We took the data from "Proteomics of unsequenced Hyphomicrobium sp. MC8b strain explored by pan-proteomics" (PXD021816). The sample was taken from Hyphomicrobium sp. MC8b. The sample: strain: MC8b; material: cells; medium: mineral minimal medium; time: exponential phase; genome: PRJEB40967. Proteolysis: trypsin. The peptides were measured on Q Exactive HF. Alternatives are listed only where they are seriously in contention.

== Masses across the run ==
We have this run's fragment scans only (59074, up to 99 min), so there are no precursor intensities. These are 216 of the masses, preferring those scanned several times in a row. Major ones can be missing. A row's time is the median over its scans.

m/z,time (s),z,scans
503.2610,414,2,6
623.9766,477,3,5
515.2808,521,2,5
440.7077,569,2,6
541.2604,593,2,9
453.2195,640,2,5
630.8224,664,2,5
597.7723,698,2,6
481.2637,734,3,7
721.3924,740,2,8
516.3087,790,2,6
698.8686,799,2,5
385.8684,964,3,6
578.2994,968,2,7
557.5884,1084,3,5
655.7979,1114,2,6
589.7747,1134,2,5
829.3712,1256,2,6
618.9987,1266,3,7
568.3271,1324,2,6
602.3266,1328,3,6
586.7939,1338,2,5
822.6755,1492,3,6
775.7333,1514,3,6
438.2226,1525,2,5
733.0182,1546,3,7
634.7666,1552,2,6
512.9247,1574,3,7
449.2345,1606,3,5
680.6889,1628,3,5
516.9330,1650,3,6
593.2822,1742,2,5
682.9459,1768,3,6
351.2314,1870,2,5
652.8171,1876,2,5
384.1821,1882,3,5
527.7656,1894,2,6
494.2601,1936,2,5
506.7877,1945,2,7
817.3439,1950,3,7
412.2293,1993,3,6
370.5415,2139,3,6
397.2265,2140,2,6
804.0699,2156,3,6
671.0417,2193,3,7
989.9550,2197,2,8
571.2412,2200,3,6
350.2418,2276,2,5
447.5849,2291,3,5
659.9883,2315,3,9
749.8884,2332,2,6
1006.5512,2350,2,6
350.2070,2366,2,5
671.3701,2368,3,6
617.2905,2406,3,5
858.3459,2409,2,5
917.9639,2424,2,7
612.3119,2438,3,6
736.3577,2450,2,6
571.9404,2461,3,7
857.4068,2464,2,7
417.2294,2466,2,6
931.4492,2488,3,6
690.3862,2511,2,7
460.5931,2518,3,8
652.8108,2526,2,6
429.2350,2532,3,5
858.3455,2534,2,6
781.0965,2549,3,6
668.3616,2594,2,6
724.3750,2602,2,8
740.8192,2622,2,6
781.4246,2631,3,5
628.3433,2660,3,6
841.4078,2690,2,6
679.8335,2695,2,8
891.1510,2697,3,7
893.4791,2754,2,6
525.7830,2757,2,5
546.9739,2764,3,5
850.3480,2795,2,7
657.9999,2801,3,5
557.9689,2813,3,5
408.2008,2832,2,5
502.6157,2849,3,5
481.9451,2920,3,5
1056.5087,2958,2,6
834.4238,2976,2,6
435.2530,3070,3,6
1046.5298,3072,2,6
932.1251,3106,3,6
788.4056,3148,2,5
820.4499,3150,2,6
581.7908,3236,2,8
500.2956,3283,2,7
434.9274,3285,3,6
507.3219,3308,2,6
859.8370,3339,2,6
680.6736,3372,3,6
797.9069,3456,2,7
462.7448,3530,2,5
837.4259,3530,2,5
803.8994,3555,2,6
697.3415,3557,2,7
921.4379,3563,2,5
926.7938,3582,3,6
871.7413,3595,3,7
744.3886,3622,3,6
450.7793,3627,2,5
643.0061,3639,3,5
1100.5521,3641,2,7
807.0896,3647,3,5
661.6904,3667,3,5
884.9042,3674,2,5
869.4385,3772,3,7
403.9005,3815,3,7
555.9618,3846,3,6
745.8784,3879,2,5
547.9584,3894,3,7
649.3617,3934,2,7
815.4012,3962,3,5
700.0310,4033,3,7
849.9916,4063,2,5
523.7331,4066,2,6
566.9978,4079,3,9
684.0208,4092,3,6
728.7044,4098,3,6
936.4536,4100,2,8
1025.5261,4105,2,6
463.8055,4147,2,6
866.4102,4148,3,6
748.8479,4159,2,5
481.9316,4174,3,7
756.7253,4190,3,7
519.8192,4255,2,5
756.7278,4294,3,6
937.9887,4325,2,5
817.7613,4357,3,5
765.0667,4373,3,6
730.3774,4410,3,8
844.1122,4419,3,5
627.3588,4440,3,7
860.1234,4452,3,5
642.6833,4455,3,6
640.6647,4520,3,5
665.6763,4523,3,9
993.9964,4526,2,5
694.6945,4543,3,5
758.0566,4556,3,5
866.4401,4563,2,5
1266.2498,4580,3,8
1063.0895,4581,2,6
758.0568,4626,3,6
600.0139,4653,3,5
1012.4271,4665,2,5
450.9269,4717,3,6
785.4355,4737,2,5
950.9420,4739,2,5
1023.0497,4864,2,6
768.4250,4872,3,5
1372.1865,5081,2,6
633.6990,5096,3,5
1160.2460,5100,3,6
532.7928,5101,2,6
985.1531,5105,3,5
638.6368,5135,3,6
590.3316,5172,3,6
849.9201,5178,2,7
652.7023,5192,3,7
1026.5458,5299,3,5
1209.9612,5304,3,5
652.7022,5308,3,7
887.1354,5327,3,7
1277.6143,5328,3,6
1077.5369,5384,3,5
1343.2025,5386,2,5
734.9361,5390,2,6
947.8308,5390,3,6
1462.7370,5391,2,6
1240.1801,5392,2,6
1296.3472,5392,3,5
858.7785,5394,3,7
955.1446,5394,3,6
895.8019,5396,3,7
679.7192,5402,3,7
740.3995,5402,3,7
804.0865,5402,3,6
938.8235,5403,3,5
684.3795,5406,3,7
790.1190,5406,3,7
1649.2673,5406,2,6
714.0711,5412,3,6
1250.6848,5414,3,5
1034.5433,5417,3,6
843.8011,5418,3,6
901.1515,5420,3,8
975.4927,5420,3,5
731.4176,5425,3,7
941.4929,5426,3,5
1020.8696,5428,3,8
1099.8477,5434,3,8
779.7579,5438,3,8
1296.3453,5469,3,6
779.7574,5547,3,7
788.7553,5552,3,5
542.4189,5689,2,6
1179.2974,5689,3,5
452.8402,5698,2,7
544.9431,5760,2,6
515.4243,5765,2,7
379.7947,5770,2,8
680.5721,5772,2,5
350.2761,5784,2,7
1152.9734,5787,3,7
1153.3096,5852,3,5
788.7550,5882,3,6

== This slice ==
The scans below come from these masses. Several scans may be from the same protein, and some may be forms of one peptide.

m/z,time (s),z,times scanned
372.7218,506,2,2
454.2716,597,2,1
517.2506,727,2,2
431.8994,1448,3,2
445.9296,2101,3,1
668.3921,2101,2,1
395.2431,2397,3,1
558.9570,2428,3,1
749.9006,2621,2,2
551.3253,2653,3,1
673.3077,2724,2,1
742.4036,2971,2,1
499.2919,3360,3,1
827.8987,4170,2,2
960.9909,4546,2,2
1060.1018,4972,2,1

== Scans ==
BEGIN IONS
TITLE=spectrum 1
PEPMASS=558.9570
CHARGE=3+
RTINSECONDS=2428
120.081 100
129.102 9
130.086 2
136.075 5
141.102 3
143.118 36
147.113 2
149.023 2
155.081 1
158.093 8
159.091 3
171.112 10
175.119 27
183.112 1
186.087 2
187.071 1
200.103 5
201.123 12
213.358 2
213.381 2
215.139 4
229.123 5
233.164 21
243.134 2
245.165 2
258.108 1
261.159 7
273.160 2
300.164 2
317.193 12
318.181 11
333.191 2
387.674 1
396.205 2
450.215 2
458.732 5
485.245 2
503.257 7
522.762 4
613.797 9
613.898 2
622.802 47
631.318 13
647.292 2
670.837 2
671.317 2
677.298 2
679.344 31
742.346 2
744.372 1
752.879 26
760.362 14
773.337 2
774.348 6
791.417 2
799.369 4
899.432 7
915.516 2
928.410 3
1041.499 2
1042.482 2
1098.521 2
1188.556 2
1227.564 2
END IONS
Match: GLFLEAQREGAGEAAR, very high
What each peak is:
y1: 175.119
y3: 317.193
y5: 503.257
y7: 631.318
y8: 760.362
y9^2: 458.732
y10^2: 522.762
y12^2: 622.802
y13^2: 679.344
y14^2: 752.879
b2: 171.112
b3: 318.181
y1-17: 158.093
y3-17: 300.164
y5-18: 485.245
y8-18: 742.346
y9-17: 899.432
y9-17^2: 450.215
y11-17: 1098.521
y12-17: 1227.564
y12-18^2: 613.797
y14-17^2: 744.372
b13-18^2: 670.837
a2: 143.118
internal GAG: 186.087
internal EG: 187.071
internal AQ: 200.103
internal LE-28: 215.139
internal LF-28: 233.164
internal LE: 243.134
internal EGA: 258.108
internal LF: 261.159
imm. F: 120.081

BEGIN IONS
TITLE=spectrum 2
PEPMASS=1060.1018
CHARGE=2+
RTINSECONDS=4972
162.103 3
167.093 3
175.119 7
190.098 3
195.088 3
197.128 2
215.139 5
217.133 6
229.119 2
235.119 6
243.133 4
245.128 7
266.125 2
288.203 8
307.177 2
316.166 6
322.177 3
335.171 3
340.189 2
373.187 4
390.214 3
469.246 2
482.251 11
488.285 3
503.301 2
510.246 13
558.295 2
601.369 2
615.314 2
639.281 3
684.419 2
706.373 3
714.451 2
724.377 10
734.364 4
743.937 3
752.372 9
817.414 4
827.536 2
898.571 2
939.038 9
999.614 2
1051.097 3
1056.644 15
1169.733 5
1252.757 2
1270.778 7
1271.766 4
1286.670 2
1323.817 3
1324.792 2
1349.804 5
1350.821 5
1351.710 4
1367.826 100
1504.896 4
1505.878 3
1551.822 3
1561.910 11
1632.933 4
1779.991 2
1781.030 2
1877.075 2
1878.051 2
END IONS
Match: unknown

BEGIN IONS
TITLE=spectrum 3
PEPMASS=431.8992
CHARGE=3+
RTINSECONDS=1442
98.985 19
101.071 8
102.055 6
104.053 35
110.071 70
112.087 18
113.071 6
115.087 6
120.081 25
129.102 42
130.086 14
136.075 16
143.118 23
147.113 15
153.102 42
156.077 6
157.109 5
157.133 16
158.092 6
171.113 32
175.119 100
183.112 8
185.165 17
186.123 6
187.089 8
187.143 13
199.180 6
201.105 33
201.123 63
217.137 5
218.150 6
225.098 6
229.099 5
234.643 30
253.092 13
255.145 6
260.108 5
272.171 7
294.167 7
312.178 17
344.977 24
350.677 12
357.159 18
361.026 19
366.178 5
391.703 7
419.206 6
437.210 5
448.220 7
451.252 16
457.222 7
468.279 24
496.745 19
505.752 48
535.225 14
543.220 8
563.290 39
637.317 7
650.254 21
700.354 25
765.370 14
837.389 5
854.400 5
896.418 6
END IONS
Match: LGLPMQADHRR, high
What each peak is:
y1: 175.119
y3: 468.279
y3^2: 234.643
y6^2: 391.703
y7^2: 457.222
y8^2: 505.752
b2: 171.113
y1-18: 157.109
y1-17: 158.092
y3-17: 451.252
y5-17: 637.317
y6-17: 765.370
y7-17: 896.418
y7-18^2: 448.220
y8-18^2: 496.745
b2-18: 153.102
a2: 143.118
internal PM-28: 201.105
internal DH-28: 225.098
internal PM: 229.099
internal DH: 253.092
internal MQ: 260.108
internal HR: 294.167
internal PMQ: 357.159
internal PMQAD: 543.220
imm. Q: 101.071
imm. M: 104.053
imm. H: 110.071
imm. R-17: 112.087

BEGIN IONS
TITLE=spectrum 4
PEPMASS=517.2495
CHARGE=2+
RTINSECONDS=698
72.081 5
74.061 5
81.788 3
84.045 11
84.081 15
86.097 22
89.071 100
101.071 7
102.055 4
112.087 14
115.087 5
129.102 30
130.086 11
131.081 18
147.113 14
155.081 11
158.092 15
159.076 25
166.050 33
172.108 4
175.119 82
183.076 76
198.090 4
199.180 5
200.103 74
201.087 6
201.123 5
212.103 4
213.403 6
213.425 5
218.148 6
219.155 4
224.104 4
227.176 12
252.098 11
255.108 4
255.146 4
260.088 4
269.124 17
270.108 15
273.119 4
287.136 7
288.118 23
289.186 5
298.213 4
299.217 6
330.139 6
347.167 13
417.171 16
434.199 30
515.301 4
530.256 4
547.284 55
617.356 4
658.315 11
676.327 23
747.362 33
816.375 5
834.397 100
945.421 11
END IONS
Match: AQSAELSGDR, very high
What each peak is:
y1: 175.119
y3: 347.167
y4: 434.199
y5: 547.284
y6: 676.327
y7: 747.362
y8: 834.397
b2: 200.103
b3: 287.136
y1-17: 158.092
y2-17: 273.119
y3-17: 330.139
y4-17: 417.171
y5-17: 530.256
y6-18: 658.315
y9-17: 945.421
b2-17: 183.076
b3-18: 269.124
b3-17: 270.108
a2: 172.108
internal SA-28: 131.081
internal SA: 159.076
internal AE: 201.087
internal LS: 201.123
internal SGD: 260.088
internal SAE: 288.118
imm. E-18: 84.045
imm. L/I: 86.097
imm. Q: 101.071
imm. E: 102.055
imm. R-17: 112.087

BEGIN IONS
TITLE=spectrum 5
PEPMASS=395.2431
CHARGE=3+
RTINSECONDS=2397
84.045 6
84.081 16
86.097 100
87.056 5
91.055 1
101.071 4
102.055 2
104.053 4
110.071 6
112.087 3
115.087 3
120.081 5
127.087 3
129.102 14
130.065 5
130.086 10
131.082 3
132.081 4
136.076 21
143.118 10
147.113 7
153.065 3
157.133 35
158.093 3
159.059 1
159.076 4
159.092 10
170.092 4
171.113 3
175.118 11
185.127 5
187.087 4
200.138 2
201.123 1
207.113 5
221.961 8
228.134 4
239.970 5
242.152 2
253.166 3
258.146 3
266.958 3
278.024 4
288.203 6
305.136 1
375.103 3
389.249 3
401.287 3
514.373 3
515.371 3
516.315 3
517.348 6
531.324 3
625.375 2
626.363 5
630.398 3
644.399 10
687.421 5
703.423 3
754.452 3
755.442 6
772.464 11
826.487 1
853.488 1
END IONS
Match: ALGGIQLRVEK, very high
What each peak is:
y1: 147.113
y4: 531.324
y5: 644.399
y6: 772.464
b2: 185.127
b3: 242.152
y1-18: 129.102
y1-17: 130.086
y2-18: 258.146
y6-18: 754.452
y6-17: 755.442
a2: 157.133
internal LG-28: 143.118
internal LG: 171.113
internal LGG: 228.134
imm. E-18: 84.045
imm. K-17: 84.081
imm. L/I: 86.097
imm. Q: 101.071
imm. E: 102.055
imm. R-17: 112.087

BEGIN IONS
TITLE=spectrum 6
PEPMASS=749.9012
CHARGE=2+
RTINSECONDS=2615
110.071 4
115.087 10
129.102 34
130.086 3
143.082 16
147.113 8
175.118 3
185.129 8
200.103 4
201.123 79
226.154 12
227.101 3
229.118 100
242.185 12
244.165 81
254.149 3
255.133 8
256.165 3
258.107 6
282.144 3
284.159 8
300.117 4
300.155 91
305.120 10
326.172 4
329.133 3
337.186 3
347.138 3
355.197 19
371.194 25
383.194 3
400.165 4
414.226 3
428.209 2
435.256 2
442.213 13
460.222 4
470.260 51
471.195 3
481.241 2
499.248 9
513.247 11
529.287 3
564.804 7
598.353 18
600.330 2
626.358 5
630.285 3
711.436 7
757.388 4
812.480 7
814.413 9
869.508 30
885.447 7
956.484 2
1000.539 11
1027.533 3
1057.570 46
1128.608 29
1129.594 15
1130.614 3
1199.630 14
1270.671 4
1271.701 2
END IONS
Match: not identified

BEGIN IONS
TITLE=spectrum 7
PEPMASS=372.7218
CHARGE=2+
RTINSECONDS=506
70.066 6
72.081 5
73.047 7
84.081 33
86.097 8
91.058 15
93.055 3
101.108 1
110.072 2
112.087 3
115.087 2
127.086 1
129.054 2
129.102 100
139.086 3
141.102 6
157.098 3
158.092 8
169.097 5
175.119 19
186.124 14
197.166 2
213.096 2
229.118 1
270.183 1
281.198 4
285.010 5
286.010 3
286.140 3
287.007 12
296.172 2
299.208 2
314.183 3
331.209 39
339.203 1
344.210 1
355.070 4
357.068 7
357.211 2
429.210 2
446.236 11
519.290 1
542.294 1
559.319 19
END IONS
Match: GKLDGVR, high
What each peak is:
y1: 175.119
y3: 331.209
y4: 446.236
y5: 559.319
y6^2: 344.210
b2: 186.124
b3: 299.208
y1-17: 158.092
y3-17: 314.183
y4-17: 429.210
y5-17: 542.294
b2-17: 169.097
b3-18: 281.198
internal LDG: 286.140
internal KLD: 357.211
imm. V: 72.081
imm. K-17: 84.081
imm. L/I: 86.097
imm. K: 101.108
imm. R-17: 112.087

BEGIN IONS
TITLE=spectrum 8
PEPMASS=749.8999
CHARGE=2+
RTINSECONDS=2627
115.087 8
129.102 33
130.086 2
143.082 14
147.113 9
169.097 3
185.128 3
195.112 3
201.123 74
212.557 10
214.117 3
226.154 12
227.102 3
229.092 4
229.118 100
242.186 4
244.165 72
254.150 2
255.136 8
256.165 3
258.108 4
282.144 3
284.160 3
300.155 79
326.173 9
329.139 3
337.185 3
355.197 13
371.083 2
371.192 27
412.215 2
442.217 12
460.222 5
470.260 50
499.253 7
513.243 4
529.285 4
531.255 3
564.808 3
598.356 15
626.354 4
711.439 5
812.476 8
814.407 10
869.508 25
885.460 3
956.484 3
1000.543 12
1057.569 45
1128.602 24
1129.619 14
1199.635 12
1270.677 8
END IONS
Match: none found

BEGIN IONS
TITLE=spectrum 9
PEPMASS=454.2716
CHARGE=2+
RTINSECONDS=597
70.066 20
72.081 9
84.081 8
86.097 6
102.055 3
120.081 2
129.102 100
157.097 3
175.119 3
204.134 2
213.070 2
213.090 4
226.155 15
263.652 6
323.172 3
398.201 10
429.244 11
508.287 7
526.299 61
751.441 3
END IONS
Match: GVPKPPQGK, moderate
What each peak is:
y2: 204.134
y4: 429.244
y5: 526.299
y5^2: 263.652
y7: 751.441
b2: 157.097
a2: 129.102
a3: 226.155
internal PPQ: 323.172
imm. P: 70.066
imm. V: 72.081
imm. K-17: 84.081

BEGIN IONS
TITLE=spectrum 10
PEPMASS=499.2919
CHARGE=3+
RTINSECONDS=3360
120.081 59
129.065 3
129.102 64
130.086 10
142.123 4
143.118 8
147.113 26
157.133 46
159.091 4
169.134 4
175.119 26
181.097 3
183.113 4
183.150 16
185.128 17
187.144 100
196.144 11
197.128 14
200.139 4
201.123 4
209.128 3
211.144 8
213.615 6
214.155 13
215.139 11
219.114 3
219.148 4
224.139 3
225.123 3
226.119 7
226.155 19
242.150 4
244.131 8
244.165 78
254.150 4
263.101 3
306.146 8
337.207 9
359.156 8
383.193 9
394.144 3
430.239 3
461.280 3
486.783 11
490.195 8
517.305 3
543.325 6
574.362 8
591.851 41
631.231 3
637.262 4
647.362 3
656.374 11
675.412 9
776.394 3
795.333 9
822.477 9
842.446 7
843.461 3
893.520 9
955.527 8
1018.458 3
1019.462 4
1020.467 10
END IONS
Match: ALEPLLADRLTQR, very high
What each peak is:
y1: 175.119
y4: 517.305
y5^2: 337.207
y7^2: 430.239
y8^2: 486.783
y9^2: 543.325
y10^2: 591.851
y11^2: 656.374
b2: 185.128
y7-17: 842.446
y8-17: 955.527
y11-18^2: 647.362
a2: 157.133

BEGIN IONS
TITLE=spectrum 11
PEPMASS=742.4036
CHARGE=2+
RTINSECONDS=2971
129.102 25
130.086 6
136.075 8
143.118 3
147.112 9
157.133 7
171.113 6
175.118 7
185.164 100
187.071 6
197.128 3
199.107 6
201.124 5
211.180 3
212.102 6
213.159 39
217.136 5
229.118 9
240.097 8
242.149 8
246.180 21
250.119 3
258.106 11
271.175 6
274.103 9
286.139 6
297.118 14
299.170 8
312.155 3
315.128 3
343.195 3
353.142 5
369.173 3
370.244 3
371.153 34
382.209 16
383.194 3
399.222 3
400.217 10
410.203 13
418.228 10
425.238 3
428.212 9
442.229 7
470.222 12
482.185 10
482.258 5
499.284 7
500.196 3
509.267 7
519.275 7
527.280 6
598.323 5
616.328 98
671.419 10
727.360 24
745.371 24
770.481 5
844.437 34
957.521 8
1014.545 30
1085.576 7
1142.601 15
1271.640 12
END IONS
Match: LVEGAGLVEPTGDVK, very high
What each peak is:
y1: 147.112
y2: 246.180
y4: 418.228
y5: 519.275
y6: 616.328
y7: 745.371
y8: 844.437
y9: 957.521
y10: 1014.545
y11: 1085.576
y12: 1142.601
y13: 1271.640
b2: 213.159
b4: 399.222
b6: 527.280
y1-18: 129.102
y1-17: 130.086
y3-18: 343.195
y4-18: 400.217
y6-18: 598.323
y7-18: 727.360
b6-18: 509.267
a2: 185.164
a6: 499.284
internal GL-28: 143.118
internal GL: 171.113
internal EG: 187.071
internal PT: 199.107
internal VE-28: 201.124
internal VE: 229.118
internal EGA-18: 240.097
internal AGL: 242.149
internal EGA: 258.106
internal TGD: 274.103
internal VEG: 286.139
internal GAGL: 299.170
internal EGAG: 315.128
internal PTGD: 371.153
internal PTGDV: 470.222

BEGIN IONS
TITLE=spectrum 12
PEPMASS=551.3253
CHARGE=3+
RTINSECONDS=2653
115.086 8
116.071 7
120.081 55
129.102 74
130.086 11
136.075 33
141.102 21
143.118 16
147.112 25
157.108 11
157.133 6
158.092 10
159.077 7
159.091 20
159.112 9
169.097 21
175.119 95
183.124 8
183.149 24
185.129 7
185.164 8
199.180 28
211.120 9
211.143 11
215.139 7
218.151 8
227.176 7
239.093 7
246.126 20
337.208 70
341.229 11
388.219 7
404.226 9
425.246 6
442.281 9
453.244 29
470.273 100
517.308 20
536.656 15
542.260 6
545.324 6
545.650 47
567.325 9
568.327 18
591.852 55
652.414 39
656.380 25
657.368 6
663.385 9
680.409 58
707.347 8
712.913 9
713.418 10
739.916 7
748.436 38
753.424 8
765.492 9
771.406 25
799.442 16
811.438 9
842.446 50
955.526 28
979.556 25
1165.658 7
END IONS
Compared with scan 10, the neutral mass is about 156.10 Da heavier. The peaks in common include scan 10's y1, y4, y5^2 and y10^2. Shifted by that mass: scan 10's b2 to 341.229 (b3 here).
Match: RALEPLLADRLTQR, very high
What each peak is:
y1: 175.119
y3: 404.226
y4: 517.308
y5^2: 337.208
y10^2: 591.852
y12^2: 712.913
y13^2: 748.436
b3: 341.229
b4: 470.273
b5: 567.325
b6: 680.409
b9: 979.556
b10^2: 568.327
y1-18: 157.108
y1-17: 158.092
y6-17: 771.406
y7-17: 842.446
y8-17: 955.526
y10-17: 1165.658
y13-17^2: 739.916
b2-17: 211.120
b4-17: 453.244
b6-17: 663.385
a6: 652.414
parent-18^3: 545.324
parent-17^3: 545.650
internal AL-28: 157.133
internal PL-28: 183.149
internal AL: 185.129
internal LL-28: 199.180
internal PL: 211.143
internal LT: 215.139
internal LL: 227.176
y12^2 M+1: 713.418

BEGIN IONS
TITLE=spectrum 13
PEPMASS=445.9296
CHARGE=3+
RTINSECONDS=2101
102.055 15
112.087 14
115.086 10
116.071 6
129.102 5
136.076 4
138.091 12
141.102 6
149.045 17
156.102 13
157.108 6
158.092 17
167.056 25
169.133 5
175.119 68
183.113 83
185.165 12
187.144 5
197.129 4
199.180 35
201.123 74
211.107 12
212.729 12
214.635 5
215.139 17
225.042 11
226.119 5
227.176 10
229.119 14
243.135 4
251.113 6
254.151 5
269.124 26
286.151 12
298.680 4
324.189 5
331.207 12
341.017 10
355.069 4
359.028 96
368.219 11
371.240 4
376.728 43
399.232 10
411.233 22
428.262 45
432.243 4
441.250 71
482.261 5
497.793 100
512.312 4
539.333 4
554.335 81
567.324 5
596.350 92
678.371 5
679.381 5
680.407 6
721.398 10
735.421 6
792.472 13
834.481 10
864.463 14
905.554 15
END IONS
Match: EVLLERPAPGVR, very high
What each peak is:
y1: 175.119
y3: 331.207
y4: 428.262
y4^2: 214.635
y6: 596.350
y6^2: 298.680
y7^2: 376.728
y8^2: 441.250
y9^2: 497.793
y10^2: 554.335
b2: 229.119
y1-18: 157.108
y1-17: 158.092
y4-17: 411.233
y7-17: 735.421
y7-17^2: 368.219
y8-17: 864.463
y8-18^2: 432.243
b2-18: 211.107
b3-18: 324.189
a1: 102.055
a2: 201.123
internal LL-28: 199.180
internal LE-28: 215.139
internal APG: 226.119
internal LL: 227.176
internal LE: 243.135
internal PGV: 254.151
internal ER: 286.151
internal LER: 399.232
imm. R-17: 112.087

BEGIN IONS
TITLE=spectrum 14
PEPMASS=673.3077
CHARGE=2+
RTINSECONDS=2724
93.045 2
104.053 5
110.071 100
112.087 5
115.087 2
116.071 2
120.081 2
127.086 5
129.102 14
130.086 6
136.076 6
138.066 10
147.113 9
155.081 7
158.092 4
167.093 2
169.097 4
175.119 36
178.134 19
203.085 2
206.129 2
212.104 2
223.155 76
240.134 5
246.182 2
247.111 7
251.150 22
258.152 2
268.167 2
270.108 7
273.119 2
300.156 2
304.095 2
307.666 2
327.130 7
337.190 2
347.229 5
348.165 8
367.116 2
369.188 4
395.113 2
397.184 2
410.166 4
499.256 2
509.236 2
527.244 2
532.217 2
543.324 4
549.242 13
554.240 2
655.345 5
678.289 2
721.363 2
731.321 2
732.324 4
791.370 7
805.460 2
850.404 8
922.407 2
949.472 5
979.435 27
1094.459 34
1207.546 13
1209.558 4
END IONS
Match: HIDGMLEGMADR picked at isotope +1, very high
What each peak is:
y1: 175.119
y5: 549.242
y6: 678.289
y7: 791.370
y8: 922.407
y9: 979.435
y10: 1094.459
y11: 1207.546
b2: 251.150
b5: 554.240
y1-17: 158.092
y2-17: 273.119
y5-17: 532.217
b3-18: 348.165
a2: 223.155
internal MA: 203.085
internal LEG: 300.156
internal DGM: 304.095
imm. M: 104.053
imm. H: 110.071
imm. R-17: 112.087

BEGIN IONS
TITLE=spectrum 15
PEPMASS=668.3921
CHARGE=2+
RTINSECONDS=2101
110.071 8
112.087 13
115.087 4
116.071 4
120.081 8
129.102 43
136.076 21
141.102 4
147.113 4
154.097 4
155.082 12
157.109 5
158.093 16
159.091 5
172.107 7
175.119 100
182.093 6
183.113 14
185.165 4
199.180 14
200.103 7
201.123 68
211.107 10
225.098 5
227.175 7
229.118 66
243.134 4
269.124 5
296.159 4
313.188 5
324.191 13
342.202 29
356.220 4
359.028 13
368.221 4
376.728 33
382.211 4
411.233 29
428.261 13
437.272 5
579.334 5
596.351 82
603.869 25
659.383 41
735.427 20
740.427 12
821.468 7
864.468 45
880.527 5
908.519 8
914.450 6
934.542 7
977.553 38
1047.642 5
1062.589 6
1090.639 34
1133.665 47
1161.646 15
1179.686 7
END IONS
The same neutral mass as scan 13, in a different charge state and at about the same time. Shared peaks include that scan's b2, y1, y4, y6 and y7^2.
Match: EVLLERPAPGVR, very high
What each peak is:
y1: 175.119
y4: 428.261
y6: 596.351
y7^2: 376.728
y11^2: 603.869
b2: 229.118
b3: 342.202
b6: 740.427
b8: 908.519
b10: 1062.589
y1-18: 157.109
y1-17: 158.093
y4-17: 411.233
y7-17: 735.427
y8-17: 864.468
y9-17: 977.553
y10-17: 1090.639
b2-18: 211.107
b3-18: 324.191
b4-18: 437.272
a2: 201.123
a8: 880.527
parent-18^2: 659.383
internal PG: 155.082
internal LL-28: 199.180
internal LL: 227.175
internal LE: 243.134
internal LLE: 356.220
imm. R-17: 112.087

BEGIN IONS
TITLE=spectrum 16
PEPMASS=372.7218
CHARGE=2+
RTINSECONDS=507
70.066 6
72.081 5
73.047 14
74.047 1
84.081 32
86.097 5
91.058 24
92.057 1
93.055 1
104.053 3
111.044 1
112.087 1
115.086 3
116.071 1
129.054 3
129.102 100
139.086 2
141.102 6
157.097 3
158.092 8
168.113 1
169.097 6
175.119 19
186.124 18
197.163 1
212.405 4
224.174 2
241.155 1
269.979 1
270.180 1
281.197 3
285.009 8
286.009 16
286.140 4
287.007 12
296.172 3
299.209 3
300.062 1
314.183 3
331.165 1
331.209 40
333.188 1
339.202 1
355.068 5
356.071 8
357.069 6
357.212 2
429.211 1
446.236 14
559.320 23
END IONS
Same precursor as scan 7 and at about the same time. Recurring here: that scan's b2, b3, y1, y3, y4 and y5.
Match: GKLDGVR, low
What each peak is:
y1: 175.119
y3: 331.209
y4: 446.236
y5: 559.320
b2: 186.124
b3: 299.209
y1-17: 158.092
y3-17: 314.183
y4-17: 429.211
b2-18: 168.113
b2-17: 169.097
b3-18: 281.197
internal LDG: 286.140
internal KLD: 357.212
imm. V: 72.081
imm. K-17: 84.081
imm. L/I: 86.097
imm. R-17: 112.087

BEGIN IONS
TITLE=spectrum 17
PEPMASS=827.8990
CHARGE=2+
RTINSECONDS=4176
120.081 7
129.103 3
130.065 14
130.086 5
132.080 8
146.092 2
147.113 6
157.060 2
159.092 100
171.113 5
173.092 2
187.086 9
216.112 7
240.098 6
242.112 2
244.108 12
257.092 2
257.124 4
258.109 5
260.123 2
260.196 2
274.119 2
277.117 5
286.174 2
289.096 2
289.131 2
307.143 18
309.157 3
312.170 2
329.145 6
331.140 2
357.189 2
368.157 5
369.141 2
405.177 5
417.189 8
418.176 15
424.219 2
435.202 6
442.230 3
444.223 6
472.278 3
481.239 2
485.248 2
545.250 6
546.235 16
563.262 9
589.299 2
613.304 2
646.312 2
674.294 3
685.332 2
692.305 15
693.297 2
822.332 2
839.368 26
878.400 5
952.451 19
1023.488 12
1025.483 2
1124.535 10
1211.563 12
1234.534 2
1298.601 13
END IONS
Match: LGWSSTALFEQQC(+57.02)K, very high
What each peak is:
y1: 147.113
y2: 307.143
y3: 435.202
y4: 563.262
y5: 692.305
y6: 839.368
y7: 952.451
y8: 1023.488
y9: 1124.535
y10: 1211.563
y11: 1298.601
b2: 171.113
b3: 357.189
b4: 444.223
y1-18: 129.103
y1-17: 130.086
y2-18: 289.131
y3-18: 417.189
y3-17: 418.176
y4-18: 545.250
y4-17: 546.235
y5-18: 674.294
y6-17: 822.332
b7-18: 685.332
internal TA: 173.092
internal GW-28: 216.112
internal EQ-18: 240.098
internal STA-18: 242.112
internal GW: 244.108
internal QQ: 257.124
internal EQ: 258.109
internal STA: 260.123
internal WS: 274.119
internal FE: 277.117
internal TAL: 286.174
internal QC(+57.02): 289.096
internal GWS: 331.140
internal FEQ: 405.177
imm. F: 120.081
imm. W: 159.092

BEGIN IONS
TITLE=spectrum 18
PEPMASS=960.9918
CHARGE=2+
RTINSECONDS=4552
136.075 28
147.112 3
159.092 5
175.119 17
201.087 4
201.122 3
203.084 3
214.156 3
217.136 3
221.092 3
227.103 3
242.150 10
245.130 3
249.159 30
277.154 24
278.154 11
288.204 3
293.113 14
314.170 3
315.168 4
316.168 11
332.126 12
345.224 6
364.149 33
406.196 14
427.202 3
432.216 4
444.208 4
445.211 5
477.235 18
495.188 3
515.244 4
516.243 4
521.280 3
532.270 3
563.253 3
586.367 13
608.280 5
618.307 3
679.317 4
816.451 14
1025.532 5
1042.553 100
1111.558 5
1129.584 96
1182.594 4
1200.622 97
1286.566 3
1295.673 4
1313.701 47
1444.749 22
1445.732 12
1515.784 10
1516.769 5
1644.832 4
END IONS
Match: IYEAMLASPETEQLGLR, very high
What each peak is:
y1: 175.119
y2: 288.204
y3: 345.224
y5: 586.367
y7: 816.451
y9: 1042.553
y10: 1129.584
y11: 1200.622
y12: 1313.701
y13: 1444.749
y14: 1515.784
y15: 1644.832
b2: 277.154
b3: 406.196
b4: 477.235
b5: 608.280
y9-17: 1025.532
a2: 249.159
internal EA: 201.087
internal AM: 203.084
internal QL-28: 214.156
internal ML-28: 217.136
internal PE: 227.103
internal QL: 242.150
internal ML: 245.130
internal YE: 293.113
internal AML: 316.168
internal EAM: 332.126
internal YEA: 364.149
internal EAML: 445.211
internal YEAM: 495.188
imm. Y: 136.075

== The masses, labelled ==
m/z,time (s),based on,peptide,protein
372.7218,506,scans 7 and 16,GKLDGVR,"Trans-2,3-dihydro-3-hydroxyanthranilate isomerase (A0A1I7N3Y7)"
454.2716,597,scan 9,GVPKPPQGK (uncertain),"Pseudouridine synthase (N0B298), if the peptide is right"
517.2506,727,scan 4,AQSAELSGDR,a variant or close relative of HemY protein (A0A1I7NTW8)
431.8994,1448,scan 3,LGLPMQADHRR,Uncharacterized conserved protein (A0A1I7NGU5)
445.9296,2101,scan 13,EVLLERPAPGVR,Uncharacterized conserved protein (A0A1I7NGU5)
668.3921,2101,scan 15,EVLLERPAPGVR,Uncharacterized conserved protein (A0A1I7NGU5)
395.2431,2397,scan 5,ALGGIQLRVEK,tolQ
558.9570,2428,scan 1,GLFLEAQREGAGEAAR,HemY protein (A0A1I7NTW8)
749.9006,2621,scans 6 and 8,unknown,-
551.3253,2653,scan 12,RALEPLLADRLTQR,HemY protein (A0A1I7NTW8)
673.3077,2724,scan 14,HIDGMLEGMADR picked at isotope +1,Pseudouridine synthase (N0B298)
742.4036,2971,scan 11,LVEGAGLVEPTGDVK,a variant or close relative of Uncharacterized conserved protein (A0A1I7NGU5)
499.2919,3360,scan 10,ALEPLLADRLTQR,HemY protein (A0A1I7NTW8)
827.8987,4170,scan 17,LGWSSTALFEQQC(+57.02)K,HemY protein (A0A1I7NTW8)
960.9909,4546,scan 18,IYEAMLASPETEQLGLR,HemY protein (A0A1I7NTW8)
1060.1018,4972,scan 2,unknown,-

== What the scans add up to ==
- Scans 1, 4, 10, 12, 17 and 18: 6 peptides of HemY protein (SAMN04488557_3499, A0A1I7NTW8, Hyphomicrobium facile) or of its close relatives.
- Scans 3, 11, 13 and 15: 3 peptides of Uncharacterized conserved protein (SAMN04488557_2143, A0A1I7NGU5, Hyphomicrobium facile) or of its close relatives.